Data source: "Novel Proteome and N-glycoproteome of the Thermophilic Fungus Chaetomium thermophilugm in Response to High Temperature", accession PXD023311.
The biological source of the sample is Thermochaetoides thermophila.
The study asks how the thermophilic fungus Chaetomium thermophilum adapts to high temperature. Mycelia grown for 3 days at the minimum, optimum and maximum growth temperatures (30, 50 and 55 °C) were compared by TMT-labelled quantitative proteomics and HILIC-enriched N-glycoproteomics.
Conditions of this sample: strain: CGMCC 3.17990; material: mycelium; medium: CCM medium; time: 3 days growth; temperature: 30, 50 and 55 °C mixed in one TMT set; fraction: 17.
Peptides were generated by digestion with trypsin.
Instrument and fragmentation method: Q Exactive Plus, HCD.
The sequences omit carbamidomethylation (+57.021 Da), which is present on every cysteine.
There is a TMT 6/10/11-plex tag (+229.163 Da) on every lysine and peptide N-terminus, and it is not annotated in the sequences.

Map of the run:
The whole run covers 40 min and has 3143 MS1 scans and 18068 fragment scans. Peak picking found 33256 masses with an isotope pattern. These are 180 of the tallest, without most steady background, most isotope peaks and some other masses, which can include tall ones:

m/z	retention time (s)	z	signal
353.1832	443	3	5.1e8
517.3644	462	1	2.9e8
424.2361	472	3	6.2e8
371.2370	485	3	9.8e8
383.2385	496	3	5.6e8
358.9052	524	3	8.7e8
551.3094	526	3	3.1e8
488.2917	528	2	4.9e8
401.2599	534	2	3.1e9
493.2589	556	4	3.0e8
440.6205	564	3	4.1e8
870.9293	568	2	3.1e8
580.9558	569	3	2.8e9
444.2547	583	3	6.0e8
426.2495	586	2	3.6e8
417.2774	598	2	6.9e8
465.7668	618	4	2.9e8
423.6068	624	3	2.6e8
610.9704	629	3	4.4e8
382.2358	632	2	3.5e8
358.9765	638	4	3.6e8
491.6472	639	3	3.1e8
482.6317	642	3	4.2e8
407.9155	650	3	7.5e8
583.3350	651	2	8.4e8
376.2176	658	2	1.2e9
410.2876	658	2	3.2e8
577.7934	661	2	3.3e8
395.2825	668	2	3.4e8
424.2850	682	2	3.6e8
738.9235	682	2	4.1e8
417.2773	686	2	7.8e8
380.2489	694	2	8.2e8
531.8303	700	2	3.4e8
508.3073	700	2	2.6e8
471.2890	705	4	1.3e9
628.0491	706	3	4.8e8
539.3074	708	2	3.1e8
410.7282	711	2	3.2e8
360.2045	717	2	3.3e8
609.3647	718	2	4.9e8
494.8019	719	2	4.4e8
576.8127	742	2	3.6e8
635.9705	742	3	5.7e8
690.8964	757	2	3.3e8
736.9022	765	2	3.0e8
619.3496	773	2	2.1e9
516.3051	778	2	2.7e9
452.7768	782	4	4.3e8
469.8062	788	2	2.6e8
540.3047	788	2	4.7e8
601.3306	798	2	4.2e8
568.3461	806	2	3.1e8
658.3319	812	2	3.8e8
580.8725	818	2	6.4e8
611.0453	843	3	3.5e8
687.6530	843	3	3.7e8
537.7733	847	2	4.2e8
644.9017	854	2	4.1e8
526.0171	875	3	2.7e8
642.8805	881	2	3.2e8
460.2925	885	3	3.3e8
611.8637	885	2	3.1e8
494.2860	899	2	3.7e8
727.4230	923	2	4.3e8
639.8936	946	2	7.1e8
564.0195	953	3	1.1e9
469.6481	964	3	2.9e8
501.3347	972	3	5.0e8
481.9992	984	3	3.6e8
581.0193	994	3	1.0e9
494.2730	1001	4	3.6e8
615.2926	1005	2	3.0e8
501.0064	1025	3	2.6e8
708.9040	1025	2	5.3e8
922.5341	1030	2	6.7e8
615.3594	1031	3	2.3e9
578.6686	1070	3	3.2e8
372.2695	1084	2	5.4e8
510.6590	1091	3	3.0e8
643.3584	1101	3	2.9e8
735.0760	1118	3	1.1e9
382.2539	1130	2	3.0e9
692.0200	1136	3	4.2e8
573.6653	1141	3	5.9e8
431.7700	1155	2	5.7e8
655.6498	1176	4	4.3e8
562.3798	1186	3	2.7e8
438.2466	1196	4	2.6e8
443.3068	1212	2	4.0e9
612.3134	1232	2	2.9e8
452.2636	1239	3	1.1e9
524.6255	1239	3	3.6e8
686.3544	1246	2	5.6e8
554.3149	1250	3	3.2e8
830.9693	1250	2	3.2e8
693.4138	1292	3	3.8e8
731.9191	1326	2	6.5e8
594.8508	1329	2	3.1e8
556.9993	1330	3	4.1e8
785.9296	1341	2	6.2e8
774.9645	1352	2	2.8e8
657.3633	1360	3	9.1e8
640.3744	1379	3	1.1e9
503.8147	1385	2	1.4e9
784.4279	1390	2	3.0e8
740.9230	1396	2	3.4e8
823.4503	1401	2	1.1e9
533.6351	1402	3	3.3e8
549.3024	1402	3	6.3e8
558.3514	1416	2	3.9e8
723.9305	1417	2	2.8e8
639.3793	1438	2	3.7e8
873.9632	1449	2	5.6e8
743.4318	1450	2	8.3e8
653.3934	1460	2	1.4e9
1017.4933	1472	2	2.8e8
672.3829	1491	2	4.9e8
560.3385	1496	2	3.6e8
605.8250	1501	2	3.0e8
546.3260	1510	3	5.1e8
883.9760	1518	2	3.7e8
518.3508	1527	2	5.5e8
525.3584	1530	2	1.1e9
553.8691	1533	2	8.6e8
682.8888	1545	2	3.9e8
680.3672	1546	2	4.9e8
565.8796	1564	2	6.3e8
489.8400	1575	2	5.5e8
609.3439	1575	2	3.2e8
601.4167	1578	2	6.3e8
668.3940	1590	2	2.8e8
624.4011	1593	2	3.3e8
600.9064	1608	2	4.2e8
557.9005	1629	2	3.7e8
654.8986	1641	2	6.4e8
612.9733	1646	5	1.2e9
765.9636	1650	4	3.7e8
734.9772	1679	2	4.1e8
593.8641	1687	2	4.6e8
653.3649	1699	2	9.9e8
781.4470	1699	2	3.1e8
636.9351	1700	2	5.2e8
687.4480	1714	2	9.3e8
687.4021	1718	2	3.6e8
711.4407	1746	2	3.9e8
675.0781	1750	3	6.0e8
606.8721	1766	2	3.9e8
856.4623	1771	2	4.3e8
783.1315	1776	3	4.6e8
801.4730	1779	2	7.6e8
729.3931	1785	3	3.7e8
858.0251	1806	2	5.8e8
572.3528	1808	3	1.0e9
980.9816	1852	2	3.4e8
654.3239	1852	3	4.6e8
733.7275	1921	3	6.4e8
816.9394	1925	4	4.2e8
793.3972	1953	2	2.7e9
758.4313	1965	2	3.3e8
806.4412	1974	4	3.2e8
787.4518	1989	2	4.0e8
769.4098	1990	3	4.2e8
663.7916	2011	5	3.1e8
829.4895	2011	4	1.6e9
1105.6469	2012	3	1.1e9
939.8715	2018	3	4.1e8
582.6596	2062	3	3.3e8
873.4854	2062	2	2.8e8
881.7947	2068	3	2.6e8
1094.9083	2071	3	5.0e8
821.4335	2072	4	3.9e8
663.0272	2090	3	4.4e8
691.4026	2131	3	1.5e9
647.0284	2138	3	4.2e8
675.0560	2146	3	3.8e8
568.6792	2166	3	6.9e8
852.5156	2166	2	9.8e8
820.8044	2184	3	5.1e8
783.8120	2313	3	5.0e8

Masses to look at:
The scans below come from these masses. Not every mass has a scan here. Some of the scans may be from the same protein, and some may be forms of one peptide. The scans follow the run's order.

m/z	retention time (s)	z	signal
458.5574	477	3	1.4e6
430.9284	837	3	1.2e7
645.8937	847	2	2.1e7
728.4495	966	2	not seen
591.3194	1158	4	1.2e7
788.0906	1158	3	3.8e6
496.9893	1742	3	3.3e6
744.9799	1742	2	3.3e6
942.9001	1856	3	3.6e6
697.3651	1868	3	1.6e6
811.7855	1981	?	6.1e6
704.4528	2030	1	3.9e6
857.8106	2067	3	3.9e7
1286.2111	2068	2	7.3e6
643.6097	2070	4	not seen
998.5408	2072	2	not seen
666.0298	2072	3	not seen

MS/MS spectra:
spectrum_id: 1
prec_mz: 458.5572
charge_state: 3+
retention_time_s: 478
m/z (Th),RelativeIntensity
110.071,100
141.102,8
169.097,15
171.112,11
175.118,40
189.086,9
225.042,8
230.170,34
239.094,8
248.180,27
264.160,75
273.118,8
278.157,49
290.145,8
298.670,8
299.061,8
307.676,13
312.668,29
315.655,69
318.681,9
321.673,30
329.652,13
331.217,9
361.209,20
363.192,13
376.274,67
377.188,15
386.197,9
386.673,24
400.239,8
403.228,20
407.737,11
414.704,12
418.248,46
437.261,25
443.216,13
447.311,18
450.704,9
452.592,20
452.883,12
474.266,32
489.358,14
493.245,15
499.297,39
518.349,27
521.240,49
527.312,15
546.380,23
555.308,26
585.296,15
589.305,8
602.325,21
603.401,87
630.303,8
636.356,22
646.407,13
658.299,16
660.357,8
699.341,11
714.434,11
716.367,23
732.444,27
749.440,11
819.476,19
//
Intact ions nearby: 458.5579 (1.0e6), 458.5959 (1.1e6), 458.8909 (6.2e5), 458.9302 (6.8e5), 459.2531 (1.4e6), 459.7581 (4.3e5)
Fragment matches:
y1 175.118
y2 290.145
y3 403.228
y4 474.266
y5 602.325
y6 716.367
b1 361.209
b2 521.240
b3 658.299
b3^2 329.652
b4^2 386.673
b5^2 450.704
y2-17 273.118
y5-17 585.296
y6-17 699.341
a2 493.245
a3 630.303
prec-17^3 452.883
immonium H 110.071
intact tag 230.170
Possible sequences:
- MCHNQALDR 0.99

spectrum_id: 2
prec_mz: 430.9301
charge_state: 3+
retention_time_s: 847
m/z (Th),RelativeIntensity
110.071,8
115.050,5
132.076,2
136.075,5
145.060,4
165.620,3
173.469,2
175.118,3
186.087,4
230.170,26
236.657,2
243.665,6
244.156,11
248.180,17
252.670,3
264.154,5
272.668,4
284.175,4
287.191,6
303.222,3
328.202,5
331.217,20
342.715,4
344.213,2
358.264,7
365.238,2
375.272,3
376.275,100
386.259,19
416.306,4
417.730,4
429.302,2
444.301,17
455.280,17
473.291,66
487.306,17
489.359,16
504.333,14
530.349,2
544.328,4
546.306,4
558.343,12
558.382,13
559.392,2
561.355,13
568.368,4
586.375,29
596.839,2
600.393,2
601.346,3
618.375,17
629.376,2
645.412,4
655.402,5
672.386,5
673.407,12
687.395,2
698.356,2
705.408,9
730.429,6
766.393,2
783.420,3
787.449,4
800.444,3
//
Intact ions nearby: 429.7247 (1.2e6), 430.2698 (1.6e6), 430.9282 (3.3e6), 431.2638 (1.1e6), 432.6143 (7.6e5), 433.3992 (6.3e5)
Fragment matches:
y1 376.275
y2 504.333
y2^2 252.670
y3 561.355
y4 618.375
y5 705.408
b1 287.191
b2 386.259
b3 473.291
b4 586.375
b5 673.407
b6 730.429
b7 787.449
y2-17 487.306
y2-17^2 244.156
y3-17 544.328
y3-17^2 272.668
y4-17 601.346
y5-18 687.395
b3-18 455.280
b4-18 568.368
b5-18 655.402
a2 358.264
a4 558.382
a5 645.412
GG internal 115.050
SG internal 145.060
GQ internal 186.087
intact tag 230.170
Possible sequences:
- GVSLSGGQK 0.99

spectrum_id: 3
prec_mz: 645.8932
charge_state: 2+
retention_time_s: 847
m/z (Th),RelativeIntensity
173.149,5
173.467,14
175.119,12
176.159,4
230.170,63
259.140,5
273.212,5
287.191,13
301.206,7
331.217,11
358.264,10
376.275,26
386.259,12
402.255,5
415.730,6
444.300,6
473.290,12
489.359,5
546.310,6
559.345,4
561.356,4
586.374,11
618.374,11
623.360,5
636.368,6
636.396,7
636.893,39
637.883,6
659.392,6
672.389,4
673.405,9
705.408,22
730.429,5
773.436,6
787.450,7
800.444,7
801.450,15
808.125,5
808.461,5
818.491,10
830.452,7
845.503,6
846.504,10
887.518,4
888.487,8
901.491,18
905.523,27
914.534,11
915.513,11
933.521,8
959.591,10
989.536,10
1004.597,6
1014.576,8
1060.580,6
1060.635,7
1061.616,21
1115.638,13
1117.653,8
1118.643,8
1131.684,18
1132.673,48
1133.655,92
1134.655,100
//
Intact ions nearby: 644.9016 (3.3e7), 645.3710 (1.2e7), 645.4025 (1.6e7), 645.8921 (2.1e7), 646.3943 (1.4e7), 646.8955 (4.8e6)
The same neutral mass as scan 2, in a different charge state and at about the same time. Recurring here: scan 2's b4, b5, b6, b7, y1, y3, y4 and y5.
Fragment matches:
y1 376.275
y3 561.356
y4 618.374
y5 705.408
y6 818.491
y7 905.523
y8 1004.597
b1 287.191
b2 386.259
b3 473.290
b4 586.374
b5 673.405
b6 730.429
b7 787.450
b8 915.513
y7-18 887.518
a2 358.264
intact tag 230.170
Possible sequences:
- GVSLSGGQK 0.99
Likely also present: ATSGINGALTR [z=2] - y1 175.119, b2 402.255, b4 546.310, b5 659.392, b6 773.436, y8 801.450, b7 830.452, y9 888.487, b8 901.491, y10 989.536, b9 1014.576

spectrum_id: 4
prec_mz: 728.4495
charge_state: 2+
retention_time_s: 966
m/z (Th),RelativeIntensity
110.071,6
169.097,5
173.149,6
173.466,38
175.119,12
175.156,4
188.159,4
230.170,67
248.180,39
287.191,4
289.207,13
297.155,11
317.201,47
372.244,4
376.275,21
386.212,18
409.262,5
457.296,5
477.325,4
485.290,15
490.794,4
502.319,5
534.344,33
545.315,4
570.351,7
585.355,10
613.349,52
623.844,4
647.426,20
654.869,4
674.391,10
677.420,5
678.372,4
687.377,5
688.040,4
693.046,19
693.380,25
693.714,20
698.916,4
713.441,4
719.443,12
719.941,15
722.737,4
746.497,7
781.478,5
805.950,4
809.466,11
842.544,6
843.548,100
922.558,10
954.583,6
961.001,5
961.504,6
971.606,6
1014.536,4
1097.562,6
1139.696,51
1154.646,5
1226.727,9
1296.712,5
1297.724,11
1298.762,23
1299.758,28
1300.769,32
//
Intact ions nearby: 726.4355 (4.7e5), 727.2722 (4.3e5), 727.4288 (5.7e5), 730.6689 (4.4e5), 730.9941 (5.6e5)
Fragment matches:
y1 376.275
y2 477.325
y3 534.344
y4 647.426
y5 746.497
y6 843.548
y7 971.606
y9 1139.696
y9^2 570.351
b1 317.201
b3 485.290
b4 613.349
b6 809.466
b7 922.558
y7-17 954.583
b5-17 693.380
a1 289.207
a3 457.296
a4 585.355
a6 781.478
prec-18^2 719.443
prec-17^2 719.941
PA internal 169.097
PAQ internal 297.155
intact tag 230.170
Possible sequences:
- SPAQPVLGTK 0.99

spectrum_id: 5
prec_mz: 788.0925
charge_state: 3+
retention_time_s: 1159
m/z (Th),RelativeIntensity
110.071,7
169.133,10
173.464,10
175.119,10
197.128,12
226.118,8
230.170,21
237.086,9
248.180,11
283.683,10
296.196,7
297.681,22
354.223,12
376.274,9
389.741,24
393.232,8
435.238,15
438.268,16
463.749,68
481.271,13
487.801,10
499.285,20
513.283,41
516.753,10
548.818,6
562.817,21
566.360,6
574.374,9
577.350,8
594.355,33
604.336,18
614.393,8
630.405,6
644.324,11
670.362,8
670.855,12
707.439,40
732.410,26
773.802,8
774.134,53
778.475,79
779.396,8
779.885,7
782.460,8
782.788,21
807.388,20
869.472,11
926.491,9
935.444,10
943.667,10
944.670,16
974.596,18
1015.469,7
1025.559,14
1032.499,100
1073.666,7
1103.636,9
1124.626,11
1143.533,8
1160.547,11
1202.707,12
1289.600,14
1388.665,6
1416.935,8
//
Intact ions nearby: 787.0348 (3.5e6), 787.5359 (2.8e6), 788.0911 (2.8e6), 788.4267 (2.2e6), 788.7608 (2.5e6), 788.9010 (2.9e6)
Fragment matches:
y1 175.119
y5 644.324
y6 807.388
y7 935.444
y8 1032.499
y8^2 516.753
y9 1160.547
y10 1289.600
y11 1388.665
b2 481.271
b3 594.355
b3^2 297.681
b4 707.439
b4^2 354.223
b5 778.475
b5^2 389.741
b6^2 438.268
b7 974.596
b7^2 487.801
b8 1073.666
b9 1202.707
y8-17 1015.469
y9-17 1143.533
a3 566.360
PV-28 internal 169.133
PV internal 197.128
QP internal 226.118
PVV internal 296.196
immonium H 110.071
intact tag 230.170
Possible sequences:
- HNLIAPVVEQPQYNAFHR 0.99

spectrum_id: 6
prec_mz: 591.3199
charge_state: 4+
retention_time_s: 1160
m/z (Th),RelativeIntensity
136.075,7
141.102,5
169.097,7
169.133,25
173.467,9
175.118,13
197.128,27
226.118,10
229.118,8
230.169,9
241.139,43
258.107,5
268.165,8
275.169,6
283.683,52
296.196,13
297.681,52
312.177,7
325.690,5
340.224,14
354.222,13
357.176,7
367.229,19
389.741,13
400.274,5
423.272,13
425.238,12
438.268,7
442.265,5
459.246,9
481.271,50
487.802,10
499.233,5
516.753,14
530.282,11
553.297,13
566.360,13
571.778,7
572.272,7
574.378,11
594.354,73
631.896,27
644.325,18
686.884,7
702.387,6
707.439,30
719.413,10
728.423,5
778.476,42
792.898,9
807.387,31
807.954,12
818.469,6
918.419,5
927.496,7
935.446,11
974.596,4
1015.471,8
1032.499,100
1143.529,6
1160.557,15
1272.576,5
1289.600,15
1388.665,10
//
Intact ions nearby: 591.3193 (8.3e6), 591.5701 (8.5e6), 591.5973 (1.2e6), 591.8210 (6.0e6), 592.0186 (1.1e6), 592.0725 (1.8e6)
Same neutral mass as scan 5, at another charge and at about the same time. The peaks in common include that scan's y5, y6, y7, y8, y8^2, y9, y10 and y11.
Fragment matches:
y1 175.118
y2 312.177
y3 459.246
y4 530.282
y5 644.325
y6 807.387
y7 935.446
y8 1032.499
y8^2 516.753
y9 1160.557
y10 1289.600
y11 1388.665
y13^2 792.898
b1 367.229
b2 481.271
b2^2 241.139
b3 594.354
b3^2 297.681
b4 707.439
b4^2 354.222
b5 778.476
b5^2 389.741
b6^2 438.268
b7 974.596
b7^2 487.802
y7-17 918.419
y8-17 1015.471
y9-17 1143.529
y9-17^2 572.272
y10-17 1272.576
a3 566.360
AP-28 internal 141.102
AP internal 169.097
PV-28 internal 169.133
PV internal 197.128
QP internal 226.118
VE internal 229.118
EQ internal 258.107
APV internal 268.165
PVV internal 296.196
VEQ internal 357.176
PVVE internal 425.238
PVVEQ internal 553.297
immonium Y 136.075
intact tag 230.169
Possible sequences:
- HNLIAPVVEQPQYNAFHR 0.99

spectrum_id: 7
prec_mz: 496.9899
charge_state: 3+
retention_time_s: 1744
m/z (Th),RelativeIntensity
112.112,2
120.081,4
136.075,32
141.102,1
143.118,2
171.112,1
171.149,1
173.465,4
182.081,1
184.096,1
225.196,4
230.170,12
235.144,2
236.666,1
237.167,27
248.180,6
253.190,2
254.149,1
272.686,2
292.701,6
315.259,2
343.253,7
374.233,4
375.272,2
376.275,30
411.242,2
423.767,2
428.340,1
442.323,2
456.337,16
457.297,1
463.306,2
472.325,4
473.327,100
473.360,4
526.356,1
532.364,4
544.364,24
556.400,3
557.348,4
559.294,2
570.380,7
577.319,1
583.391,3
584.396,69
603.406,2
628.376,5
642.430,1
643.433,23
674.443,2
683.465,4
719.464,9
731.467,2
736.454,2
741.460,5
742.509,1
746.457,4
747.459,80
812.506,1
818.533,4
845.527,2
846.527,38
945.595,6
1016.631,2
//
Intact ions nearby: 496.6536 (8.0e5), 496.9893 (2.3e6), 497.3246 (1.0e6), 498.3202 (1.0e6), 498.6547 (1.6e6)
Fragment matches:
y1 376.275
y2 473.327
y2^2 237.167
y3 544.364
y3^2 272.686
y4 643.433
b1 343.253
b2 456.337
b3 584.396
b4 747.459
b5 846.527
b6 945.595
b7 1016.631
y3-18 526.356
a1 315.259
a2 428.340
a3 556.400
a4 719.464
a5 818.533
VA-28 internal 143.118
VA internal 171.112
immonium Y 136.075
intact tag 230.170
Possible sequences:
- LLQYVVAPK 0.99

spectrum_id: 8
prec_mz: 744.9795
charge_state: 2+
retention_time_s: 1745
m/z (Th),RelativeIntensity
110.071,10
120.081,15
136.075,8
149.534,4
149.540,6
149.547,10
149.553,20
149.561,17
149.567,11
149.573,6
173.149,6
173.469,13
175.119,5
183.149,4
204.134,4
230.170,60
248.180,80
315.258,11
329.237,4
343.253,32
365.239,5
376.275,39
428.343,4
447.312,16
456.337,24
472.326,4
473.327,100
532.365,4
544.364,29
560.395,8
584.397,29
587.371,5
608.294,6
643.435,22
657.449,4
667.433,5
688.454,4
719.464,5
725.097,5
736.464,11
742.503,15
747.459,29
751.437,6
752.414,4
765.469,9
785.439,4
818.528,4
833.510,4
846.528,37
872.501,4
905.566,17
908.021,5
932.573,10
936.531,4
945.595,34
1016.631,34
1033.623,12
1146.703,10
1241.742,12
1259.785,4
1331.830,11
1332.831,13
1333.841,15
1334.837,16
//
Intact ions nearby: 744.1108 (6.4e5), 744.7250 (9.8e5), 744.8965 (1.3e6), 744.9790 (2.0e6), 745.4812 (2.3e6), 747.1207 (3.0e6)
The same neutral mass as scan 7, in a different charge state and at about the same time. Recurring here: scan 7's b4, b5, b6, b7, y1, y2, y3 and y4.
Fragment matches:
y1 376.275
y2 473.327
y3 544.364
y4 643.435
y5 742.503
y6 905.566
y7 1033.623
y8 1146.703
b1 343.253
b2 456.337
b3 584.397
b4 747.459
b5 846.528
b6 945.595
b7 1016.631
a1 315.258
a2 428.343
a4 719.464
a5 818.528
prec-17^2 736.464
immonium Y 136.075
intact tag 230.170
Possible sequences:
- LLQYVVAPK 0.99

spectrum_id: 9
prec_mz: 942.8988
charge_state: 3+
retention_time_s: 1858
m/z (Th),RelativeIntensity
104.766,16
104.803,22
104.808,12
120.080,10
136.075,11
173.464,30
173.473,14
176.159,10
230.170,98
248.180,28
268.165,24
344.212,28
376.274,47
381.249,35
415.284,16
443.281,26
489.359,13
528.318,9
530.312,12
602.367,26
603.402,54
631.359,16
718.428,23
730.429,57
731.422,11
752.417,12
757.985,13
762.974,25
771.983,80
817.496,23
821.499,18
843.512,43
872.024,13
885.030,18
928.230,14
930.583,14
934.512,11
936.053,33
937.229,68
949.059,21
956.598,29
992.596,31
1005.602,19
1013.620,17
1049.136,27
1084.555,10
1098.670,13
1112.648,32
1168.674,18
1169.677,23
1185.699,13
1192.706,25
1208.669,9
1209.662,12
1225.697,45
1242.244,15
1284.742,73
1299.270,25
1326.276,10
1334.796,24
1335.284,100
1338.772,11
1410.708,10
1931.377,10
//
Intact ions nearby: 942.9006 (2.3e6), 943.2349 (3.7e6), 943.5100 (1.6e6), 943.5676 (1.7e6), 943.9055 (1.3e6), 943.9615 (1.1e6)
Fragment matches:
y1 376.274
y2 489.359
y3 603.402
y4 718.428
y5 817.496
y6 930.583
y9 1284.742
y10^2 821.499
y11^2 872.024
y13^2 936.053
y14^2 992.596
y15^2 1049.136
y16^2 1098.670
y18^2 1192.706
y19^2 1242.244
b1 344.212
b2 443.281
b3 530.312
b4 631.359
b5 730.429
b6 843.512
b7 956.598
b8 1013.620
b10 1185.699
b11^2 771.983
b13^2 885.030
b14^2 949.059
b15^2 1005.602
b17^2 1112.648
b18^2 1169.677
b10-17 1168.674
b11-18^2 762.974
a2 415.284
prec-17^3 937.229
intact tag 230.170
Possible sequences:
- NVSTVILGATKPEQIVDNLK 0.99

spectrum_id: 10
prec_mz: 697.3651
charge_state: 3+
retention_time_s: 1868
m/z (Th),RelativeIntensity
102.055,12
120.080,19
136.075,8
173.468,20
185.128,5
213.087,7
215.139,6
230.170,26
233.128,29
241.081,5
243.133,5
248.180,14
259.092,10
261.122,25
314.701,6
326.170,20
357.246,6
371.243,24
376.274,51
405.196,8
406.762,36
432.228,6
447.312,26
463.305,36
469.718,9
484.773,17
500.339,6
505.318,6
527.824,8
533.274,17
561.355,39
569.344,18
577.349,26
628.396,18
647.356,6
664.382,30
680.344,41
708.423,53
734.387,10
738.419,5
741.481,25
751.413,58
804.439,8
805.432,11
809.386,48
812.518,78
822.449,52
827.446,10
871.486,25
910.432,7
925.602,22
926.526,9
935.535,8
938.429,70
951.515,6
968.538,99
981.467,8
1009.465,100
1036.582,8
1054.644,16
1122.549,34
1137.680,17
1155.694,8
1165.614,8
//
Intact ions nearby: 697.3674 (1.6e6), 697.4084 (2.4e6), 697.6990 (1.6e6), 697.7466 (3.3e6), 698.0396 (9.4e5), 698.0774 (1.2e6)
Fragment matches:
y1 376.274
y2 447.312
y3 561.355
y4 708.423
y5 871.486
y6 968.538
y6^2 484.773
b2 432.228
b3 533.274
b4 680.344
b5 809.386
b6 938.429
b7 1009.465
b8 1122.549
y6-17 951.515
a6 910.432
a7 981.467
AL internal 185.128
PY-28 internal 233.128
EE-18 internal 241.081
EE internal 259.092
PY internal 261.122
immonium E 102.055
immonium F 120.080
immonium Y 136.075
intact tag 230.170
Possible sequences:
- SDTFEEALPYFNAK 0.99

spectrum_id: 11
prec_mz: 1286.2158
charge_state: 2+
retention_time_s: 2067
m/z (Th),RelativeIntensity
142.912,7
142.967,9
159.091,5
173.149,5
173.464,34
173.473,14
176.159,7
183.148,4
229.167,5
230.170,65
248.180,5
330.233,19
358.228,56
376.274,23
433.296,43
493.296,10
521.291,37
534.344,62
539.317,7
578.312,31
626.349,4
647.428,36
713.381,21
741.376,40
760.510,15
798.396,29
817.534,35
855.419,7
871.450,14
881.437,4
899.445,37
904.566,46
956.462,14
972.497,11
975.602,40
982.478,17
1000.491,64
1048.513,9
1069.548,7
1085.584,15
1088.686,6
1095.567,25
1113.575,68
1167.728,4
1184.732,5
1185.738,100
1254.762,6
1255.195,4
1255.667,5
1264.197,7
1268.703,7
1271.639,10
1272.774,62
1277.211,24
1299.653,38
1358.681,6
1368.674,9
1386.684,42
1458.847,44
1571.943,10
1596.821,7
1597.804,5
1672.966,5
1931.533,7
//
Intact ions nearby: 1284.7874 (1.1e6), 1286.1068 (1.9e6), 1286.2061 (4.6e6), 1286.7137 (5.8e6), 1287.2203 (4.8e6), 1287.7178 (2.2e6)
Fragment matches:
y1 376.274
y2 433.296
y3 534.344
y4 647.428
y5 760.510
y6 817.534
y7 904.566
y8 975.602
y9 1088.686
y10 1185.738
y11 1272.774
y12 1458.847
y13 1571.943
y14 1672.966
b1 358.228
b2 521.291
b3 578.312
b4 741.376
b5 798.396
b6 899.445
b7 1000.491
b8 1113.575
b9 1299.653
b10 1386.684
b12 1596.821
y10-18 1167.728
y11-18 1254.762
b6-18 881.437
b7-18 982.478
b8-18 1095.567
b10-18 1368.674
a1 330.233
a2 493.296
a4 713.381
a6 871.450
a7 972.497
a8 1085.584
prec-18^2 1277.211
PLASGL internal 539.317
immonium W 159.091
intact tag 230.170
Possible sequences:
- QYGYGTTIWSPLASGLLTGK 0.99

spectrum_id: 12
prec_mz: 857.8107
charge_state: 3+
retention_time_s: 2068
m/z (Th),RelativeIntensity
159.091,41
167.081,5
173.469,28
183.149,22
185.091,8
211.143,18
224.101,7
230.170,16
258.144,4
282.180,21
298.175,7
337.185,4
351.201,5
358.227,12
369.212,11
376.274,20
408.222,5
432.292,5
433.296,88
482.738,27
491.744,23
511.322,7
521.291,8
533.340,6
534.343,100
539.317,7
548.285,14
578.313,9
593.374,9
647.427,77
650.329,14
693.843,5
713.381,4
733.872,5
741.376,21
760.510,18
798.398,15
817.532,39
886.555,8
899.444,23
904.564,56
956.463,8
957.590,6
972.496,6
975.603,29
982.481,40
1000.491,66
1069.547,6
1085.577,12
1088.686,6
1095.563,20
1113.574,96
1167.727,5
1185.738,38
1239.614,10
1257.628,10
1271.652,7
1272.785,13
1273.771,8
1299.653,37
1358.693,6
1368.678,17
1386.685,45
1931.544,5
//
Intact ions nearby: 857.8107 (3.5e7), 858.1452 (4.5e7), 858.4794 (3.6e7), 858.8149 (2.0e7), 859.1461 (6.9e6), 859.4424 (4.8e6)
Same neutral mass as scan 11, in a different charge state and at about the same time. Shared peaks include scan 11's y3, y4, y5, y6, y7, y8, y9 and y10.
Fragment matches:
y1 376.274
y2 433.296
y3 534.343
y4 647.427
y5 760.510
y6 817.532
y7 904.564
y8 975.603
y9 1088.686
y10 1185.738
y10^2 593.374
b1 358.227
b2 521.291
b3 578.313
b4 741.376
b5 798.398
b6 899.444
b7 1000.491
b8 1113.574
b9 1299.653
b10 1386.685
y7-18 886.555
y8-18 957.590
y10-18 1167.727
b7-18 982.481
b8-18 1095.563
b10-18 1368.678
a4 713.381
a7 972.496
a8 1085.577
a9 1271.652
a10 1358.693
SP-18 internal 167.081
PL-28 internal 183.149
SP internal 185.091
PL internal 211.143
SGL internal 258.144
PLA internal 282.180
SPL internal 298.175
SPLA internal 369.212
PLASGL internal 539.317
immonium W 159.091
intact tag 230.170
Possible sequences:
- QYGYGTTIWSPLASGLLTGK 0.99

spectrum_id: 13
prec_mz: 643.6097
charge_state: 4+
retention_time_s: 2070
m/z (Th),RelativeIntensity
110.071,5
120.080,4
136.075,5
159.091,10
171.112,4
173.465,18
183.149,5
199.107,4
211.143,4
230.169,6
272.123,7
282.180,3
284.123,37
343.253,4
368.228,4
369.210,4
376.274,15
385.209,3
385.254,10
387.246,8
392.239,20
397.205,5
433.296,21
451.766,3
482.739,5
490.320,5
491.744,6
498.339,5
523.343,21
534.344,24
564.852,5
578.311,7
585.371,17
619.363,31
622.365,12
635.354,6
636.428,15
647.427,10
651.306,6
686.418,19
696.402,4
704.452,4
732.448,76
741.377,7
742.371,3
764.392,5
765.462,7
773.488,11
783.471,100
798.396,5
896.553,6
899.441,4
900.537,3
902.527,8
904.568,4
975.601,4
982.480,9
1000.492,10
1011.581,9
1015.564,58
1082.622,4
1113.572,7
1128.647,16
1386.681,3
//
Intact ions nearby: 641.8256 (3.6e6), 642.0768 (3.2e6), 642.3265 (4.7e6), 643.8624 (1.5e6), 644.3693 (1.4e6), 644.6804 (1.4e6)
Same neutral mass as scan 12, at another charge and at about the same time. Shared peaks include that scan's b8, b10, y1, y2, y3, y4, y7 and y8.
Fragment matches:
y1 376.274
y2 433.296
y3 534.344
y4 647.427
y7 904.568
y8 975.601
b3 578.311
b4 741.377
b5 798.396
b6 899.441
b7 1000.492
b8 1113.572
b10 1386.681
b7-18 982.480
immonium Y 136.075
immonium W 159.091
intact tag 230.169
Possible sequences:
- QYGYGTTIWSPLASGLLTGK 0.99

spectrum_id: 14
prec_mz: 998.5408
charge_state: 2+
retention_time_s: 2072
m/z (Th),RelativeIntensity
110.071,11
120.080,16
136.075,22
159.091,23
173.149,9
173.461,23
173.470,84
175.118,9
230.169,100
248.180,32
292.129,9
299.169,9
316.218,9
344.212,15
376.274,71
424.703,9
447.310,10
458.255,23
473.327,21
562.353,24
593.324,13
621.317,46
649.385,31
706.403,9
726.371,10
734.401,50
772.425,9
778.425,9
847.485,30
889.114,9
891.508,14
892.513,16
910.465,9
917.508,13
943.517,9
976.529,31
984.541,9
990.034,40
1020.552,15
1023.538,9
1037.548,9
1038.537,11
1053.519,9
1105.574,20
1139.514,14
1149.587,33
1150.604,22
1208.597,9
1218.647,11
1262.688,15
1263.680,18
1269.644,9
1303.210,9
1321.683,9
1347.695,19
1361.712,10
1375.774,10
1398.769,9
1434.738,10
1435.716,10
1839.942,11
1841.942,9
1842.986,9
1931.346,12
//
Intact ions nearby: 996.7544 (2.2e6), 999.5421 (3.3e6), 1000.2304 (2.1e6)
Fragment matches:
y1 376.274
y2 562.353
y3 649.385
y4 778.425
y5 891.508
y6 1020.552
y7 1149.587
y8 1262.688
y9 1375.774
b1 344.212
b2 458.255
b3 621.317
b4 734.401
b5 847.485
b6 976.529
b7 1105.574
b8 1218.647
b9 1347.695
b10 1434.738
a1 316.218
a3 593.324
a4 706.403
prec-17^2 990.034
immonium Y 136.075
immonium W 159.091
intact tag 230.169
y8+i 1263.680
Possible sequences:
- NNYLIEELESWK 0.99

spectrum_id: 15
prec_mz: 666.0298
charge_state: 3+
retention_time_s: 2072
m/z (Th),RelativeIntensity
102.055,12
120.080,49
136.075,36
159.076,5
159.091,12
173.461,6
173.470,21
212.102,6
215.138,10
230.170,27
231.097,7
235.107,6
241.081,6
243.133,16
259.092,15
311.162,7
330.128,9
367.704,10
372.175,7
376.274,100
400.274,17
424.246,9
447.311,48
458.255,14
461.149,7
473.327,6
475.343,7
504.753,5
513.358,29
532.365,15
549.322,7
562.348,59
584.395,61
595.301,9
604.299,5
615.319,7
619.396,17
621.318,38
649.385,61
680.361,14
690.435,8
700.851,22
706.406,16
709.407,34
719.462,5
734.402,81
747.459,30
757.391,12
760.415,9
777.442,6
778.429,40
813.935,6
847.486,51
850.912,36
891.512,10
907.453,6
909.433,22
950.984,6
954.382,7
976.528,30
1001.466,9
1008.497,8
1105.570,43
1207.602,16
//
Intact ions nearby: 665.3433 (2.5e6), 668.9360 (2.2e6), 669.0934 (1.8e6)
The same neutral mass as scan 14, in a different charge state and at about the same time. The peaks in common include that scan's b4, b5, b6, b7, y1, y3, y4 and y5.
Fragment matches:
y1 376.274
y3 649.385
y4 778.429
y5 891.512
b2 458.255
b3 621.318
b4 734.402
b5 847.486
b6 976.528
b7 1105.570
y4-18 760.415
a4 706.406
IE-28 internal 215.138
EE-28 internal 231.097
EE-18 internal 241.081
IE internal 243.133
EE internal 259.092
IEE internal 372.175
immonium E 102.055
immonium Y 136.075
immonium W 159.091
intact tag 230.170
Possible sequences:
- NNYLIEELESWK 0.99

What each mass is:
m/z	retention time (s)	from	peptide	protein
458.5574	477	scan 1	MCHNQALDR	Uncharacterized protein (G0SCM9)
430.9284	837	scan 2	GVSLSGGQK	Uncharacterized protein (G0SCM9)
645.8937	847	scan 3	GVSLSGGQK	Uncharacterized protein (G0SCM9)
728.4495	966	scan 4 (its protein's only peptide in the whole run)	SPAQPVLGTK	Spindle assembly checkpoint component MAD1 (G0S7K4) (rests on one peptide)
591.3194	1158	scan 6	HNLIAPVVEQPQYNAFHR	NADP-dependent oxidoreductase domain-containing protein (G0SI00)
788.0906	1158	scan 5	HNLIAPVVEQPQYNAFHR	NADP-dependent oxidoreductase domain-containing protein (G0SI00)
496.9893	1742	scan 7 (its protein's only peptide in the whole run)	LLQYVVAPK	Putative sit4-associating protein (G0S399) (rests on one peptide)
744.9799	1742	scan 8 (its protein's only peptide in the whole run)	LLQYVVAPK	Putative sit4-associating protein (G0S399) (rests on one peptide)
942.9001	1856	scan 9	NVSTVILGATKPEQIVDNLK	NADP-dependent oxidoreductase domain-containing protein (G0SI00)
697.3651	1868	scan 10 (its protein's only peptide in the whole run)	SDTFEEALPYFNAK	KH RNA-binding domain-containing protein (G0S8E3) (rests on one peptide)
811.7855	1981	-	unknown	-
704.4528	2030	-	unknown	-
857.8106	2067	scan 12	QYGYGTTIWSPLASGLLTGK	NADP-dependent oxidoreductase domain-containing protein (G0SI00)
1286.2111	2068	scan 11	QYGYGTTIWSPLASGLLTGK	NADP-dependent oxidoreductase domain-containing protein (G0SI00)
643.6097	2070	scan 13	QYGYGTTIWSPLASGLLTGK	NADP-dependent oxidoreductase domain-containing protein (G0SI00)
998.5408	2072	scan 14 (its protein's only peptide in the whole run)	NNYLIEELESWK	UDENN domain-containing protein (G0RXY2) (rests on one peptide)
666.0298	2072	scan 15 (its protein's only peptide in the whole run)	NNYLIEELESWK	UDENN domain-containing protein (G0RXY2) (rests on one peptide)

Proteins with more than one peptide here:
- Scans 1, 2 and 3: 2 peptides of Uncharacterized protein (CTHT_0057800, G0SCM9, Chaetomium thermophilum). These scans cover residues 1218-1226 and 1315-1323 of its 1323 residues.
- Scans 5, 6, 9, 11, 12 and 13: 3 peptides of NADP-dependent oxidoreductase domain-containing protein (CTHT_0073980, G0SI00, Chaetomium thermophilum). These scans cover residues 187-204, 217-236 and 300-319 of its 353 residues.